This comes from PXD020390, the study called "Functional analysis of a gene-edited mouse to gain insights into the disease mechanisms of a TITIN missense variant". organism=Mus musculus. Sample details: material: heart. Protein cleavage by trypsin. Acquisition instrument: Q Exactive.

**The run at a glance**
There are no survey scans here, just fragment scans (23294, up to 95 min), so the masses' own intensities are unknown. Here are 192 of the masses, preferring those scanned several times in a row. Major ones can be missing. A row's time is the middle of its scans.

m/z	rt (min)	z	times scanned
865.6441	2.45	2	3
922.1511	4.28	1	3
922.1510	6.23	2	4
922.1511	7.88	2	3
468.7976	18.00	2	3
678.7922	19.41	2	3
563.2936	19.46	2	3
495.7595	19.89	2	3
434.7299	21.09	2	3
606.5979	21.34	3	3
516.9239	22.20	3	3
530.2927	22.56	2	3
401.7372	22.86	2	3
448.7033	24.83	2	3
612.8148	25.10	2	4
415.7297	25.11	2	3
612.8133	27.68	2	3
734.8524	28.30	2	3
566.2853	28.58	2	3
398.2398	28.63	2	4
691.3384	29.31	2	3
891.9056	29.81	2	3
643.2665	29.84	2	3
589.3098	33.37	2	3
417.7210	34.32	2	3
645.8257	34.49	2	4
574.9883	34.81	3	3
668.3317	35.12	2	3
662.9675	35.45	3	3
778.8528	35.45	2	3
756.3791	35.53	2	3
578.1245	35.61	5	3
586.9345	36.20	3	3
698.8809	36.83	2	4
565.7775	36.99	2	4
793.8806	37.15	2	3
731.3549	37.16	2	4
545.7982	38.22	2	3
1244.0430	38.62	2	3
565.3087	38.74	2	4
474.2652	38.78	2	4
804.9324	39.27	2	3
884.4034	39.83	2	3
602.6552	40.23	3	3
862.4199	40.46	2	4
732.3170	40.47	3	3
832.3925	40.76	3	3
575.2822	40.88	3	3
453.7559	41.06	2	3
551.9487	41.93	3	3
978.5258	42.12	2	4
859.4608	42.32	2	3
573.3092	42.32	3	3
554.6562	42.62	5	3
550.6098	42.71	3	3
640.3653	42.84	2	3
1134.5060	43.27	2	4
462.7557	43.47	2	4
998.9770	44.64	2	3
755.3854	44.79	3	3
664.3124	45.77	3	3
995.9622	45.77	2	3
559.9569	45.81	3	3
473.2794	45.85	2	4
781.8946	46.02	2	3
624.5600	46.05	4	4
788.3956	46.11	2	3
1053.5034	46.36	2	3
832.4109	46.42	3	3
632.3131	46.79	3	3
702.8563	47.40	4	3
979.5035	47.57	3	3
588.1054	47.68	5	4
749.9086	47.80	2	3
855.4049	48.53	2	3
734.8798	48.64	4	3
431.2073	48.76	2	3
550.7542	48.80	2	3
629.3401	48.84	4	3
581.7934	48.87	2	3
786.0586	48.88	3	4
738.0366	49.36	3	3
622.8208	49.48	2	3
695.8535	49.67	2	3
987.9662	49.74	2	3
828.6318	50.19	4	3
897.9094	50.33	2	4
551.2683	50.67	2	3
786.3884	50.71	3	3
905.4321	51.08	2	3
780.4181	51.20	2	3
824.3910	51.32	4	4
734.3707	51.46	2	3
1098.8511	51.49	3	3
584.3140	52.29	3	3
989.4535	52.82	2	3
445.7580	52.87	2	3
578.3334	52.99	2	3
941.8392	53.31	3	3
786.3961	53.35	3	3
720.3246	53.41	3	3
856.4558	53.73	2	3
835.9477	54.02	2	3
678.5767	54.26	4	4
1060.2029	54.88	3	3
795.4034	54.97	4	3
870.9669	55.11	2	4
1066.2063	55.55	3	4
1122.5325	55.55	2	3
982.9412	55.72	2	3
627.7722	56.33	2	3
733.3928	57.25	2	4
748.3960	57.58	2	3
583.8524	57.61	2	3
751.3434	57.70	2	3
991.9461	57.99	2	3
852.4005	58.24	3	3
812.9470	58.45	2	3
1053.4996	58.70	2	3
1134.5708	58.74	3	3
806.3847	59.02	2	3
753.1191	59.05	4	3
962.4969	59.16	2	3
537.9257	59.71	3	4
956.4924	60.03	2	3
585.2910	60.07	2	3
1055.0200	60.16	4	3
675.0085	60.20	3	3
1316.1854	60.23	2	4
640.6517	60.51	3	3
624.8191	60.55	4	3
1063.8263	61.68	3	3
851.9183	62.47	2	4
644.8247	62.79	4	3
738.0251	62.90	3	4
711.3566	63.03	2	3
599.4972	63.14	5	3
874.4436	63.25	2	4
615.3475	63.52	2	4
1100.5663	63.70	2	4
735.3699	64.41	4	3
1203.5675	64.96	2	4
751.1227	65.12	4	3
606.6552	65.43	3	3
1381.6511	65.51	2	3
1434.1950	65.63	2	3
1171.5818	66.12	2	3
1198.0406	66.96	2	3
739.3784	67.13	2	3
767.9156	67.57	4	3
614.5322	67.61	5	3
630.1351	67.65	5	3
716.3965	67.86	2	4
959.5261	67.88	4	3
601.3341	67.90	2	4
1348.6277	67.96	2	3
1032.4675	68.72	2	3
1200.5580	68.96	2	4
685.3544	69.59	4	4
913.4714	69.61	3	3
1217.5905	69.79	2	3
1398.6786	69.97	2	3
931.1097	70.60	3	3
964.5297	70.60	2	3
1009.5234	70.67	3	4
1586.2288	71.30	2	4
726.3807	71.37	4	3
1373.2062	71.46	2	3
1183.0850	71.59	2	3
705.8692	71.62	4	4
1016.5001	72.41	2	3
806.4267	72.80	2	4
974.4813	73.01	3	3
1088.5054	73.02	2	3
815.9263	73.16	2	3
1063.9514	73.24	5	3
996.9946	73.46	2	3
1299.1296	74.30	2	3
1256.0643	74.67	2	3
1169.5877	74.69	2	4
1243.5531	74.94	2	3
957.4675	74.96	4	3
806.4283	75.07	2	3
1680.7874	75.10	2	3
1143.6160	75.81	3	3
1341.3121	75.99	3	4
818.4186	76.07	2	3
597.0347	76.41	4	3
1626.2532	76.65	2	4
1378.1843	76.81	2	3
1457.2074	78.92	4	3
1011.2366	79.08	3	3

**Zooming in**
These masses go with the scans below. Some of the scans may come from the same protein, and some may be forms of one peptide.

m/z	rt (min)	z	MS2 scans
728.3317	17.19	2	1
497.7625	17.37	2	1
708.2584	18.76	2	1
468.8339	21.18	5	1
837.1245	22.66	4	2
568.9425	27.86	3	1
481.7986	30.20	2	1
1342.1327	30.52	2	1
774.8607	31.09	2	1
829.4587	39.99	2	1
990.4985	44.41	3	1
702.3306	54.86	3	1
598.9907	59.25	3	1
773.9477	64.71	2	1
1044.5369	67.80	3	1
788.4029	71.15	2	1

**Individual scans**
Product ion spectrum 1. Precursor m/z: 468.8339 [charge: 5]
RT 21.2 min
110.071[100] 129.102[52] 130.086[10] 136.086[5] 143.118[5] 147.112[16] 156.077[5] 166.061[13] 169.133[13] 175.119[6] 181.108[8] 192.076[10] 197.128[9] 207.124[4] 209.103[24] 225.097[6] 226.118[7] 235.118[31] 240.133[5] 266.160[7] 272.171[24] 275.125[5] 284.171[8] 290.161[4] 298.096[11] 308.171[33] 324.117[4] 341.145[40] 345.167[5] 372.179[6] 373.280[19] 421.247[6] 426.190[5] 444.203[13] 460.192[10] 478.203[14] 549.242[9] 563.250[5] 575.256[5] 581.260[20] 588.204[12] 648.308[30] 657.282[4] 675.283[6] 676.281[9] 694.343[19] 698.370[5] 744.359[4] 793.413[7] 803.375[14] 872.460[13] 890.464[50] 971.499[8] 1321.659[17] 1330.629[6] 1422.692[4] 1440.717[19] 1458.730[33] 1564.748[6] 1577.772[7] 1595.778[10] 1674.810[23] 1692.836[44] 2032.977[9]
Interpreted peaks:
147.11 y1 +K
284.17 y2 +H
444.20 y3 +C(cam)
581.26 y4 +H
694.34 y5 +I
793.41 y6 +V
890.46 y7 +P
1321.66 y11
1458.73 y12 +H
1595.78 y13 +H
1692.84 y14 +P
2032.98 y17 +PQD
308.17 b3 +VAH
648.31 b6 +PQD
129.10 y1-H2O
130.09 y1-NH3
266.16 y2-H2O
426.19 y3-H2O
563.25 y4-H2O
1440.72 y12-H2O
1577.77 y13-H2O
1674.81 y14-H2O
290.16 b3-H2O
143.12 a2
169.13 int PV-CO
181.11 int AH-CO
197.13 int PV
207.12 int HP-CO
209.10 int AH
225.10 int HS
226.12 int PQ
235.12 int HP
275.13 int HH
298.10 int HC(cam)
341.15 int PQD
372.18 int PHH
478.20 int HPQD
575.26 int PQDPH
675.28 int PHHSSE
744.36 int PVIHC(cam)H
110.07 immonium H
Putative IDs:
1. VAHPQDPHHSSEKPVIHC(cam)HK (confidence 0.99)

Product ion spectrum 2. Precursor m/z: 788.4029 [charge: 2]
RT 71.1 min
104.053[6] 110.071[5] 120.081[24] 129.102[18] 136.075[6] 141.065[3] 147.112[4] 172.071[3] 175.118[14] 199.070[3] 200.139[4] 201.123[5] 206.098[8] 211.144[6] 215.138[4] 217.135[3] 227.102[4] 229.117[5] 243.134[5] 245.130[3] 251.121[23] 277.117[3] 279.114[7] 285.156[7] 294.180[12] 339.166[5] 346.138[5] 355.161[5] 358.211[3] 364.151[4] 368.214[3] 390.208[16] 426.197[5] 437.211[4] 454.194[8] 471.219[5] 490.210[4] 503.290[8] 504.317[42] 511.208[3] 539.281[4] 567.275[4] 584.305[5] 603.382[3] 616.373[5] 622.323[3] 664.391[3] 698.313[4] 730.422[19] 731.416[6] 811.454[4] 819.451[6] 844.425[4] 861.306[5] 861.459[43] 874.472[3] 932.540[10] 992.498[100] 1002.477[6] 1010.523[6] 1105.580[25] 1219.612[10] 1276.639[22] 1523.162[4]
Interpreted peaks:
175.12 y1 +R
390.21 y3 +SQ
503.29 y4 +L
616.37 y5 +L
730.42 y6 +N
861.46 y7 +M
992.50 y8 +M
1105.58 y9 +I
1219.61 y10 +N
1276.64 y11 +G
471.22 b5
584.31 b6 +I
844.43 y7-NH3
339.17 b4-H2O
454.19 b5-NH3
567.28 b6-NH3
698.31 b7-NH3
172.07 int GN
201.12 int LS
217.14 int IM-CO
229.12 int DL
245.13 int IM
285.16 int LGN
490.21 int NIMM
104.05 immonium M
Putative IDs:
1. ADLGNIMMNLLSQR (confidence 0.99)

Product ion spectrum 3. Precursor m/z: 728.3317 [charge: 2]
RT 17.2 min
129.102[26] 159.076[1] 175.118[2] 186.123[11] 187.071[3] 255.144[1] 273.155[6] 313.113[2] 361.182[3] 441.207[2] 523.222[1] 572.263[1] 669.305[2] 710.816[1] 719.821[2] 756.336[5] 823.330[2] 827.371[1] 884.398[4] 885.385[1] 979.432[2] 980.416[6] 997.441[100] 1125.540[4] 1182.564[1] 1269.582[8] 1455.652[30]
Interpreted peaks:
175.12 y1 +R
361.18 y3 +GE
669.31 y6 +GHN
756.34 y7 +S
827.37 y8 +A
884.40 y9 +G
997.44 y10 +P(ox)
1125.54 y11 +K
1182.56 y12 +G
1269.58 y13 +S
187.07 b2 +GE
572.26 b6
979.43 y10-H2O
980.42 y10-NH3
313.11 b4-H2O
441.21 b5-H2O
159.08 a2
719.82 parent-NH3²⁺
1455.65 parent
186.12 int GK
255.14 int SGK-H2O
273.16 int SGK
523.22 int P(ox)GASGH
Putative IDs:
1. GESGKP(ox)GASGHNGER (confidence 0.90)

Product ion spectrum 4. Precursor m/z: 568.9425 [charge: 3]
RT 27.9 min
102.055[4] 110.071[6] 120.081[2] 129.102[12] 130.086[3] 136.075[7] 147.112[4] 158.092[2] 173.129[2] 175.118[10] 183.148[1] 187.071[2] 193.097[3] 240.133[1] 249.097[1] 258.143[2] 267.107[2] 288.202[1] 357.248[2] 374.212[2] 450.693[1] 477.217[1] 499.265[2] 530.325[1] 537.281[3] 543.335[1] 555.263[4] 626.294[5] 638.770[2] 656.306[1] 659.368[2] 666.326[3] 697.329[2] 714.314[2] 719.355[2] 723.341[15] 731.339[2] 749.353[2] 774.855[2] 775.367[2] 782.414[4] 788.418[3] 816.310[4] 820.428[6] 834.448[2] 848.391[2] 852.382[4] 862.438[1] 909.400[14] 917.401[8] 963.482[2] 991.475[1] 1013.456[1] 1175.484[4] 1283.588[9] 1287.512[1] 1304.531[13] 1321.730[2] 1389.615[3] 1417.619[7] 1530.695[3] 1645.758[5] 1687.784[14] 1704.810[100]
Interpreted peaks:
175.12 y1 +R
288.20 y2 +L
530.33 y4 +EL
659.37 y5 +E
788.42 y6 +E
731.34 y12²⁺
774.86 y13²⁺ +S
917.40 b8
1175.48 b10 +EE
1304.53 b11 +E
1417.62 b12 +L
1530.70 b13 +L
158.09 y1-NH3
656.31 b6-NH3
450.69 b8-NH3²⁺
1287.51 b11-NH3
1389.62 a12
1704.81 parent
102.06 immonium E
Putative IDs:
1. RSSGREEDEEELLR (confidence 0.99)

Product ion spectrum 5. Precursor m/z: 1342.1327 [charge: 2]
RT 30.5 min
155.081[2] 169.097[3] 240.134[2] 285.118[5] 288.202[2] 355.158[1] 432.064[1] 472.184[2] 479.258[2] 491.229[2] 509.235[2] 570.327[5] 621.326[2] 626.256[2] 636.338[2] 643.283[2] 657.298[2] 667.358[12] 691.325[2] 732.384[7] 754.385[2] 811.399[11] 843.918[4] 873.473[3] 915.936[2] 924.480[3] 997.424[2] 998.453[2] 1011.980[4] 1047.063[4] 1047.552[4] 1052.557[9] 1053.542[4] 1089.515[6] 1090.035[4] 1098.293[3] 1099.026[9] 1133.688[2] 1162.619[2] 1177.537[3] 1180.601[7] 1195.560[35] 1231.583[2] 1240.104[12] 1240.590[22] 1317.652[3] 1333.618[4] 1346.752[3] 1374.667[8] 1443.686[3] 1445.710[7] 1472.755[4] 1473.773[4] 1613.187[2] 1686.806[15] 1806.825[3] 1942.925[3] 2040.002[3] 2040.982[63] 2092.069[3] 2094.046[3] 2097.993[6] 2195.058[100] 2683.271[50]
Interpreted peaks:
667.36 y7
754.39 y8 +S
811.40 y9 +G
924.48 y10 +I
1052.56 y12 +GA
1180.60 y13 +Q
1317.65 y14 +H
1374.67 y15 +G
1445.71 y16 +A
1686.81 y19 +P(ox)GA
843.92 y19²⁺
915.94 y21²⁺ +GS
2040.98 y23 +PP(ox)
2097.99 y24 +G
2195.06 y25 +P
1240.10 y28²⁺ +P(ox)GN
643.28 b7
997.42 b11
1162.62 y13-H2O
1011.98 y23-H2O²⁺
1089.52 y25-NH3²⁺
1231.58 y28-NH3²⁺
472.18 b5-NH3
626.26 b7-NH3
1333.62 parent-NH3²⁺
155.08 int PG
169.10 int PA
285.12 int P(ox)GN
355.16 int PP(ox)GS
509.24 int PGPP(ox)GS
Putative IDs:
1. GFP(ox)GNPGPP(ox)GSP(ox)GAAGHQGAIGSP(ox)GPAGPR (confidence 0.60)
2. another sequence or form (confidence 0.40)

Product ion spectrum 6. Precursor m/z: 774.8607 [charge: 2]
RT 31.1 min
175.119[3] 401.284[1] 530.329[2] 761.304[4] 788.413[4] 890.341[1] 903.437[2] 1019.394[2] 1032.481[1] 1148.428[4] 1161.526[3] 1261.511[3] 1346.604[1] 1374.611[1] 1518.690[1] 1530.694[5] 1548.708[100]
Compared with scan 4, this peptide measures about 156.10 Da lighter. Shared peaks include scan 4's y1, y4 and y6. Moved by the same mass: scan 4's b8 to 761.30 (b7 here), b10 to 1019.39 (b9 here), b11 to 1148.43 (b10 here), b12 to 1261.51 (b11 here), b13 to 1374.61 (b12 here).
Interpreted peaks:
175.12 y1 +R
401.28 y3 +LL
530.33 y4 +E
788.41 y6 +EE
903.44 y7 +D
1032.48 y8 +E
1161.53 y9 +E
761.30 b7
890.34 b8 +E
1019.39 b9 +E
1148.43 b10 +E
1261.51 b11 +L
1374.61 b12 +L
1346.60 a12
1548.71 parent
Putative IDs:
1. SSGREEDEEELLR (confidence 0.99)

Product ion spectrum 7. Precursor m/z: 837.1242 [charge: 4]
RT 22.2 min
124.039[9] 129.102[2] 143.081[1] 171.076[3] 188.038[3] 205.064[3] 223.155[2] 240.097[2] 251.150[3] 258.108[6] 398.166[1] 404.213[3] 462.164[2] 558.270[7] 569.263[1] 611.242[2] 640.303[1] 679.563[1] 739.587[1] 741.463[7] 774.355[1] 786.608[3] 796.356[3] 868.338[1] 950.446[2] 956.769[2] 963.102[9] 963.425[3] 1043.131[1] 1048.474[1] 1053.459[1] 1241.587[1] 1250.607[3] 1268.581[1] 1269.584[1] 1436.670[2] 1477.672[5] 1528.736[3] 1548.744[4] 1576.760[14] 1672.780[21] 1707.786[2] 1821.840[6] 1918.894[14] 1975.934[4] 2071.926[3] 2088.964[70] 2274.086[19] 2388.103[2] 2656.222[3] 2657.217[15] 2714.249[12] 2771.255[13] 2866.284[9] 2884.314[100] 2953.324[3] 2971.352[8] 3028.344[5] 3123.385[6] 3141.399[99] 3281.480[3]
Interpreted peaks:
1250.61 y13
1436.67 y15 +GE
1821.84 y19
1918.89 y20 +P
640.30 y20³⁺
1975.93 y21 +G
2088.96 y22 +P(ox)
2274.09 y24 +GK
2657.22 y28
2714.25 y29 +G
2771.26 y30 +G
2884.31 y31 +P(ox)
2971.35 y32 +S
3028.34 y33 +G
3141.40 y34 +P(ox)
205.06 b2 +GM(ox)
462.16 b5 +P(ox)GS
774.36 y16-NH3²⁺
2071.93 y22-NH3
2866.28 y31-H2O
2953.32 y32-H2O
1477.67 y32-NH3²⁺
3123.39 y34-H2O
398.17 b5-CH4SO
143.08 int P(ox)G-CO
171.08 int P(ox)G
240.10 int P(ox)GS-H2O
258.11 int P(ox)GS
569.26 int PGNDGK
Putative IDs:
1. GM(ox)P(ox)GSP(ox)GGPGNDGKP(ox)GPP(ox)GSQGESGRP(ox)GPP(ox)GPSGPR (confidence 0.25)
2. another sequence or form (confidence 0.75)

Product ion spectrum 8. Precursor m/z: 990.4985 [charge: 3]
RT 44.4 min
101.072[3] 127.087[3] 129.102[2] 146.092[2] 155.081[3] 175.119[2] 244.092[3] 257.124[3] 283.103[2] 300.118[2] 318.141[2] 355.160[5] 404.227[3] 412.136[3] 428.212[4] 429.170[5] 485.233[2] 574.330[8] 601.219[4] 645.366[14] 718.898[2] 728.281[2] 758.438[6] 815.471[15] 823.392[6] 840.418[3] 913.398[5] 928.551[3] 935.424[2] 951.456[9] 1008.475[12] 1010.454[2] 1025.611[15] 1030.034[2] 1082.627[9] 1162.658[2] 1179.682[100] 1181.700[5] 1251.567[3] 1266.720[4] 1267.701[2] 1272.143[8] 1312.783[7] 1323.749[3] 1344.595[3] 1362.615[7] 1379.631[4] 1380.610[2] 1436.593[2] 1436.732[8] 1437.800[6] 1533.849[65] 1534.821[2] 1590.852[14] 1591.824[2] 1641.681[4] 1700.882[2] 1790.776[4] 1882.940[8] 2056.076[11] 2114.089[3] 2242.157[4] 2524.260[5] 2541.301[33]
Interpreted peaks:
175.12 y1 +R
404.23 y4 +TGA
574.33 y6 +GL
645.37 y7 +A
758.44 y8 +I
815.47 y9 +G
928.55 y10 +L
1025.61 y11 +P
1082.63 y12 +G
1179.68 y13 +P
1266.72 y14 +S
1323.75 y15 +G
718.90 y16²⁺ +P(ox)
1533.85 y17 +P
1590.85 y18 +G
2114.09 y24
2242.16 y25 +K
2541.30 y28 +P(ox)GE
244.09 b3 +GDA
429.17 b5 +GQ
728.28 b8 +P(ox)GE
913.40 b10 +KG
1010.45 b11 +P
1251.57 b14 +P(ox)GA
1379.63 b15 +Q
1790.78 b20
1162.66 y13-NH3
1700.88 y19-H2O
2524.26 y28-NH3
283.10 b4-H2O
1362.62 b15-NH3
935.42 b21-H2O²⁺
127.09 int GP-CO
155.08 int GP
257.12 int AGQ
300.12 int P(ox)GE
355.16 int PP(ox)GS
428.21 int P(ox)GEK
485.23 int P(ox)GEKG
101.07 immonium Q
Putative IDs:
1. GDAGQP(ox)GEKGPP(ox)GAQGPP(ox)GSPGPLGIAGLTGAR (confidence 0.70)
2. another sequence or form (confidence 0.30)

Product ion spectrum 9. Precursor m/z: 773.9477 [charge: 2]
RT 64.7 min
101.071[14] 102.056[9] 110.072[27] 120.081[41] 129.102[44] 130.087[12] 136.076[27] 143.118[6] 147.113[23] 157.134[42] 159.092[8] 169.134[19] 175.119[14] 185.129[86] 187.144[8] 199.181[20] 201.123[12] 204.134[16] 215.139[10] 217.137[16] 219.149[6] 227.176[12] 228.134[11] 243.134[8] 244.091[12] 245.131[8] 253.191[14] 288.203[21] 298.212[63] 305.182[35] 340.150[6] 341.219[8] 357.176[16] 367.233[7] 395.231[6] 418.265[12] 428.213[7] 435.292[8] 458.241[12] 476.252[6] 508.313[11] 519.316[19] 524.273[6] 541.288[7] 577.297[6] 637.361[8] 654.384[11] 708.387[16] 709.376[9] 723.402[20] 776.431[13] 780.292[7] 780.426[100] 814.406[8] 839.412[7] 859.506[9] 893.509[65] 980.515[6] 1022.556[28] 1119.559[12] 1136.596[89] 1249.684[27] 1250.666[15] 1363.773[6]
Interpreted peaks:
147.11 y1 +K
204.13 y2 +G
305.18 y3 +T
418.27 y4 +L
519.32 y5 +T
723.40 y7 +GF
780.43 y8 +G
893.51 y9 +L
1022.56 y10 +E
1136.60 y11 +N
1249.68 y12 +L
185.13 b2 +AL
298.21 b3 +L
654.38 b6 +LNE
129.10 y1-H2O
130.09 y1-NH3
1119.56 y11-NH3
508.31 b5-NH3
637.36 b6-NH3
157.13 a2
187.14 int TL-CO
199.18 int LL-CO
215.14 int TL
227.18 int LL
228.13 int LN
243.13 int EL
244.09 int NE
341.22 int LLN
357.18 int LNE
102.06 immonium E
120.08 immonium F
Putative IDs:
1. ALLLNELGGFTLTGK (confidence 0.99)

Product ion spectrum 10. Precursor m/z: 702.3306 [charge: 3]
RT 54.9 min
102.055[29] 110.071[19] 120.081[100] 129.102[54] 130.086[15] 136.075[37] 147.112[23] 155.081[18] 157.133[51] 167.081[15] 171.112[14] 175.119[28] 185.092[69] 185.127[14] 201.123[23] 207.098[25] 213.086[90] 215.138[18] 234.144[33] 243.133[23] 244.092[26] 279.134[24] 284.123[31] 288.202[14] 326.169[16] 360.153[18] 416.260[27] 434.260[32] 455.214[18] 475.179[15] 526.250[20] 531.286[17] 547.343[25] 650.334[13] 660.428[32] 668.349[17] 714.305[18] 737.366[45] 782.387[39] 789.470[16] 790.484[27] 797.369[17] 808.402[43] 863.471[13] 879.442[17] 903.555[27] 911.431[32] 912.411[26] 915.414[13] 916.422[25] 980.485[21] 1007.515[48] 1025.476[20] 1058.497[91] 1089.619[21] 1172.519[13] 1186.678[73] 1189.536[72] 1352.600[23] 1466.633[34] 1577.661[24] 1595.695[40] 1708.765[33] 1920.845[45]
Interpreted peaks:
175.12 y1 +R
288.20 y2 +L
416.26 y3 +Q
531.29 y4 +D
668.35 y5 +H
782.39 y6 +N
911.43 y7 +E
1058.50 y8 +F
1189.54 y9 +M
1352.60 y10 +Y
1466.63 y11 +N
1595.70 y12 +E
1708.77 y13 +I
1920.85 y15 +PD
185.13 b2 +AL
650.33 y5-H2O
1172.52 y9-NH3
1577.66 y12-H2O
157.13 a2
185.09 int PD-CO
213.09 int PD
215.14 int IE-CO
243.13 int IE
244.09 int EN
326.17 int LPD
455.21 int PDIE
102.06 immonium E
110.07 immonium H
120.08 immonium F
136.08 immonium Y
Putative IDs:
1. ALPDIENYMFENHDQLR (confidence 0.99)

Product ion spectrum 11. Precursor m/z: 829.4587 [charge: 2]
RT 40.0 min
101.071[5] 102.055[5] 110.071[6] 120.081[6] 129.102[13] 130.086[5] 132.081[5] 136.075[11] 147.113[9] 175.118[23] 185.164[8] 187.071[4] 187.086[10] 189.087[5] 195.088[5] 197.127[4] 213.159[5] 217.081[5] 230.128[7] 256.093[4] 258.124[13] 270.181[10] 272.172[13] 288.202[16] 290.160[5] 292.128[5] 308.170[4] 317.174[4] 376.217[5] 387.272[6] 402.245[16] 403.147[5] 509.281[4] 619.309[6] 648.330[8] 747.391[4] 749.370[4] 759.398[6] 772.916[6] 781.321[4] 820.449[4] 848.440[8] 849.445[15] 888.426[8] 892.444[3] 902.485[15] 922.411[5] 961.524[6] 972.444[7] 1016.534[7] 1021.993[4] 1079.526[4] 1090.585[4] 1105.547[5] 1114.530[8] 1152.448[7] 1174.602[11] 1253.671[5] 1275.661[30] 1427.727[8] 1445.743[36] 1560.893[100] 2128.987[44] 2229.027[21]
Interpreted peaks:
175.12 y1 +R
402.25 y4 +GVA
759.40 y7 +EID
1016.53 y9 +KE
1174.60 y11 +GT
1275.66 y12 +T
1445.74 y14 +GL
772.92 y15²⁺ +V
213.16 b2 +LV
270.18 b3 +G
185.16 a2
820.45 parent-H2O²⁺
102.06 immonium E
Putative IDs:
1. LVGLTGTKEEIDGVAR (confidence 0.99)
Probably co-isolated: DTGEYQLTVSNAAGTK/2 at m/z 827.90, with y1 147.11, b2 217.08, y4 376.22, b4 403.15, y7 648.33, y9 848.44, y10 961.52

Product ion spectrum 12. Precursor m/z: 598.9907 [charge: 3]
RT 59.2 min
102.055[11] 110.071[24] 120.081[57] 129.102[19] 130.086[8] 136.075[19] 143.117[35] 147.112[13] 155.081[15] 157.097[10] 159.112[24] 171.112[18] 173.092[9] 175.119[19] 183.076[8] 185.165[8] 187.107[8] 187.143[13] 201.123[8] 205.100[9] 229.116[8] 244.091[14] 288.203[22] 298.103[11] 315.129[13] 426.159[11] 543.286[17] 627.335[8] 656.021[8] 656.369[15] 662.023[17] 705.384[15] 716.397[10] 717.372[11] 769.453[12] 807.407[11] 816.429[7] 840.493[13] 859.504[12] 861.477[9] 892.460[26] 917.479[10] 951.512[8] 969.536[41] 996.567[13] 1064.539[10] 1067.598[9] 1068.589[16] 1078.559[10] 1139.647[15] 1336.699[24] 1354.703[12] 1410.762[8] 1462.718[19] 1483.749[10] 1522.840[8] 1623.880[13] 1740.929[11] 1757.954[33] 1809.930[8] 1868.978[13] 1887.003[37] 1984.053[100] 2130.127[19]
Interpreted peaks:
147.11 y1 +K
543.29 y5
656.37 y6 +I
769.45 y7 +L
840.49 y8 +A
969.54 y9 +E
1068.59 y10 +V
1139.65 y11 +A
129.10 y1-H2O
130.09 y1-NH3
951.51 y9-H2O
183.08 b2-H2O
298.10 b3-H2O
426.16 b4-H2O
102.06 a1
173.09 a2
315.13 int ADQ
110.07 immonium H
Putative IDs:
1. EADQLVAVEALIHASTK (confidence 0.99)

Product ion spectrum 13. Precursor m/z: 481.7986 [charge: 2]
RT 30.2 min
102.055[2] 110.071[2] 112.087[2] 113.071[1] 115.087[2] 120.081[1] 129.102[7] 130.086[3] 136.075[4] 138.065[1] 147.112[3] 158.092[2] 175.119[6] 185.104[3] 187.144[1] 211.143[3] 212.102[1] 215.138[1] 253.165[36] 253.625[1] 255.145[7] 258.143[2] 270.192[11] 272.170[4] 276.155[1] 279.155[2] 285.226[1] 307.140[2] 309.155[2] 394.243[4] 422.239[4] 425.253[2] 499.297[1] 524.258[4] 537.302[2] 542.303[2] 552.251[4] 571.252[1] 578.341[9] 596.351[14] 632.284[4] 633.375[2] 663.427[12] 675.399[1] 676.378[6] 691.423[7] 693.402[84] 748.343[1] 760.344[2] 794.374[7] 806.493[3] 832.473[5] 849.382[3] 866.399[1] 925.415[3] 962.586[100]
Interpreted peaks:
175.12 y1 +R
272.17 y2 +P
499.30 y4 +NI
596.35 y5 +P
693.40 y6 +P
425.25 y7²⁺ +R
270.19 b2 +LR
578.34 b5 +PPN
691.42 b6 +I
158.09 y1-NH3
255.15 y2-NH3
676.38 y6-NH3
832.47 y7-NH3
253.17 b2-NH3
663.43 a6
962.59 parent
211.14 int IP
212.10 int PN
309.16 int PPN
422.24 int PPNI
112.09 immonium R-NH3
Putative IDs:
1. LRPPNIPR (confidence 0.99)

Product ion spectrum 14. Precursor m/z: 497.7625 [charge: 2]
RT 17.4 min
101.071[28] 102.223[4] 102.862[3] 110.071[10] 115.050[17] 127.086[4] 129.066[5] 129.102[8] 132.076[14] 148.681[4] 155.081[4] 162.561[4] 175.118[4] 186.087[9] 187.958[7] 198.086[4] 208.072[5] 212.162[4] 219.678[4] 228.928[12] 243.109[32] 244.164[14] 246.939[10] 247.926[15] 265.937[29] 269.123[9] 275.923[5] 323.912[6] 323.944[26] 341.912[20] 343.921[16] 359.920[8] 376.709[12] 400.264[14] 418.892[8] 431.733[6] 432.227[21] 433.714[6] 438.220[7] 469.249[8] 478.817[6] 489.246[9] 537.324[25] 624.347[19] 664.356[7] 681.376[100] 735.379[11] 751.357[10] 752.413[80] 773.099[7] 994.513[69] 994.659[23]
Interpreted peaks:
244.16 y2 +PK
400.26 y3 +R
537.32 y4 +H
624.35 y5 +S
681.38 y6 +G
752.41 y7 +A
376.71 y7²⁺
469.25 y9²⁺ +GQ
115.05 b2 +GG
243.11 b3 +Q
751.36 b8
129.10 y1-H2O
664.36 y6-NH3
735.38 y7-NH3
431.73 y8-H2O²⁺
432.23 y8-NH3²⁺
489.25 parent-NH3²⁺
994.51 parent
129.07 int AG
186.09 int GQ
438.22 int GSHR
101.07 immonium Q
110.07 immonium H
Putative IDs:
1. GGQAGSHRPK (confidence 0.99)

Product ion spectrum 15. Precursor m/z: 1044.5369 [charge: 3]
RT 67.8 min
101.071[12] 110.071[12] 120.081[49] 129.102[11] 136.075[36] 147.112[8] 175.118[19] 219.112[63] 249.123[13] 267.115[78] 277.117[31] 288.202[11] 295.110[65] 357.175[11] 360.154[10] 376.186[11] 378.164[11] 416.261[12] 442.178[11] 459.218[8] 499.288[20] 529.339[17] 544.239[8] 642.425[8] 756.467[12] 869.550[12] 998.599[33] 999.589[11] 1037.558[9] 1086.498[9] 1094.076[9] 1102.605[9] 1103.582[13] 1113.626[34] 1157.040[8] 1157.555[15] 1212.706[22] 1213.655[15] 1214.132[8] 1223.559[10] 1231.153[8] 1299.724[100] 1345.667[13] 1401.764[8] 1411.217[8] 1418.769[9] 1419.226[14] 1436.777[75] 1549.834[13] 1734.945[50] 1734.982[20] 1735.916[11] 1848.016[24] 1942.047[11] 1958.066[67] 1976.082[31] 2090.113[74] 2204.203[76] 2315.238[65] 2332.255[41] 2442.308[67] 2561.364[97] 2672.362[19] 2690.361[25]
Interpreted peaks:
175.12 y1 +R
288.20 y2 +L
416.26 y3 +Q
529.34 y4 +L
642.43 y5 +L
756.47 y6 +N
869.55 y7 +L
998.60 y8 +E
1113.63 y9 +D
1212.71 y10 +V
1299.72 y11 +S
1436.78 y12 +H
1734.95 y15 +GQL
1848.02 y16 +L
1976.08 y17 +Q
2204.20 y19 +LD
1102.61 y19²⁺
2332.26 y20 +Q
2561.36 y22 +TQ
2690.36 y23 +E
1419.23 y24²⁺ +F
295.11 b2 +YM
442.18 b3 +F
1418.77 y12-H2O
1958.07 y17-H2O
1037.56 y18-NH3²⁺
1094.08 y19-NH3²⁺
2315.24 y20-NH3
2442.31 y21-H2O
2672.36 y23-H2O
267.12 a2
249.12 int FE-CO
277.12 int FE
357.18 int QLD
360.15 int FET-H2O
378.16 int FET
101.07 immonium Q
110.07 immonium H
120.08 immonium F
136.08 immonium Y
Putative IDs:
1. YMFETQQLDQLGQLHSVDELNLLQLR (confidence 0.99)

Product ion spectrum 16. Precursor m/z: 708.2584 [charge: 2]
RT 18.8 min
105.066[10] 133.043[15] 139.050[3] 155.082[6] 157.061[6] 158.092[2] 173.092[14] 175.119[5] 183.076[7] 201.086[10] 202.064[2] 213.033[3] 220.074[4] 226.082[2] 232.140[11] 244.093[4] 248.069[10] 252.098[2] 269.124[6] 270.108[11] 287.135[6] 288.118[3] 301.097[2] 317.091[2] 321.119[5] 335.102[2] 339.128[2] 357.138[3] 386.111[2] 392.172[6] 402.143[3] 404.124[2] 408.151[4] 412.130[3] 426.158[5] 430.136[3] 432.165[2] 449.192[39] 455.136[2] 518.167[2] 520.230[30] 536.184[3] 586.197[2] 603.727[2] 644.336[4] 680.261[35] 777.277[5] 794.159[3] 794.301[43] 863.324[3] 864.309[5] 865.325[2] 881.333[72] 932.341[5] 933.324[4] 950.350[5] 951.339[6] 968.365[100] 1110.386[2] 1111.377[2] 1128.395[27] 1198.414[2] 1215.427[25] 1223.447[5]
Interpreted peaks:
175.12 y1 +R
232.14 y2 +G
392.17 y3 +C(cam)
449.19 y4 +G
520.23 y5 +A
680.26 y6 +C(cam)
794.30 y7 +N
881.33 y8 +S
968.37 y9 +S
1128.40 y10 +C(cam)
1215.43 y11 +S
201.09 b2 +EA
288.12 b3 +S
158.09 y1-NH3
432.17 y4-NH3
777.28 y7-NH3
863.32 y8-H2O
864.31 y8-NH3
950.35 y9-H2O
951.34 y9-NH3
1110.39 y10-H2O
1111.38 y10-NH3
183.08 b2-H2O
270.11 b3-H2O
430.14 b4-H2O
173.09 a2
220.07 int SC(cam)-CO
248.07 int SC(cam)
317.09 int SC(cam)S-H2O
335.10 int SC(cam)S
133.04 immonium C(cam)
Putative IDs:
1. EASC(cam)SSNC(cam)AGC(cam)GR (confidence 0.99)

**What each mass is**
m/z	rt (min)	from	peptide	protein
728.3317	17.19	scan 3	GESGKP(ox)GASGHNGER	Col3a1
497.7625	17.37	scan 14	GGQAGSHRPK	Sco1
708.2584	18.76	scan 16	EASC(cam)SSNC(cam)AGC(cam)GR	Ablim1
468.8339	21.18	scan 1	VAHPQDPHHSSEKPVIHC(cam)HK	Ablim1
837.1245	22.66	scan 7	GM(ox)P(ox)GSP(ox)GGPGNDGKP(ox)GPP(ox)GSQGESGRP(ox)GPP(ox)GPSGPR (only a guess)	Col3a1, if the peptide is right
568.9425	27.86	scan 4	RSSGREEDEEELLR	Ablim1
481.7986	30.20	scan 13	LRPPNIPR	Ablim1
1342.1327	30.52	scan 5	GFP(ox)GNPGPP(ox)GSP(ox)GAAGHQGAIGSP(ox)GPAGPR (uncertain)	Col3a1, if the peptide is right
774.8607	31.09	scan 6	SSGREEDEEELLR	Ablim1
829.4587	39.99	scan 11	LVGLTGTKEEIDGVAR	Sco1
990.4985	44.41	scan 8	GDAGQP(ox)GEKGPP(ox)GAQGPP(ox)GSPGPLGIAGLTGAR (uncertain)	Col3a1, if the peptide is right
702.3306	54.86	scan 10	ALPDIENYMFENHDQLR	Unc45b
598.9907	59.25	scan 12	EADQLVAVEALIHASTK	Unc45b
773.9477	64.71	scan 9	ALLLNELGGFTLTGK	Slc8a1
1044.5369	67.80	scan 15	YMFETQQLDQLGQLHSVDELNLLQLR	Xirp2
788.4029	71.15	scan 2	ADLGNIMMNLLSQR	Xirp2

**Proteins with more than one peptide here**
- Scans 1, 4, 6, 13 and 16: 5 peptides of Actin-binding LIM protein 1 (Ablim1, Q8K4G5). These scans cover residues 82-101, 219-231, 346-353 and 669-682 of its 861 residues.
- Scans 2 and 15: 2 peptides of Xin actin-binding repeat-containing protein 2 (Xirp2, Q4U4S6). These scans cover residues 465-490 and 1374-1387 of its 3784 residues.
- Scans 10 and 12: 2 peptides of Protein unc-45 homolog B (Unc45b, Q8CGY6). These scans cover residues 435-451 and 762-778 of its 931 residues.
- Scans 11 and 14: 2 peptides of Protein SCO1 homolog, mitochondrial (Sco1, Q5SUC9). These scans cover residues 63-72 and 207-222 of its 284 residues.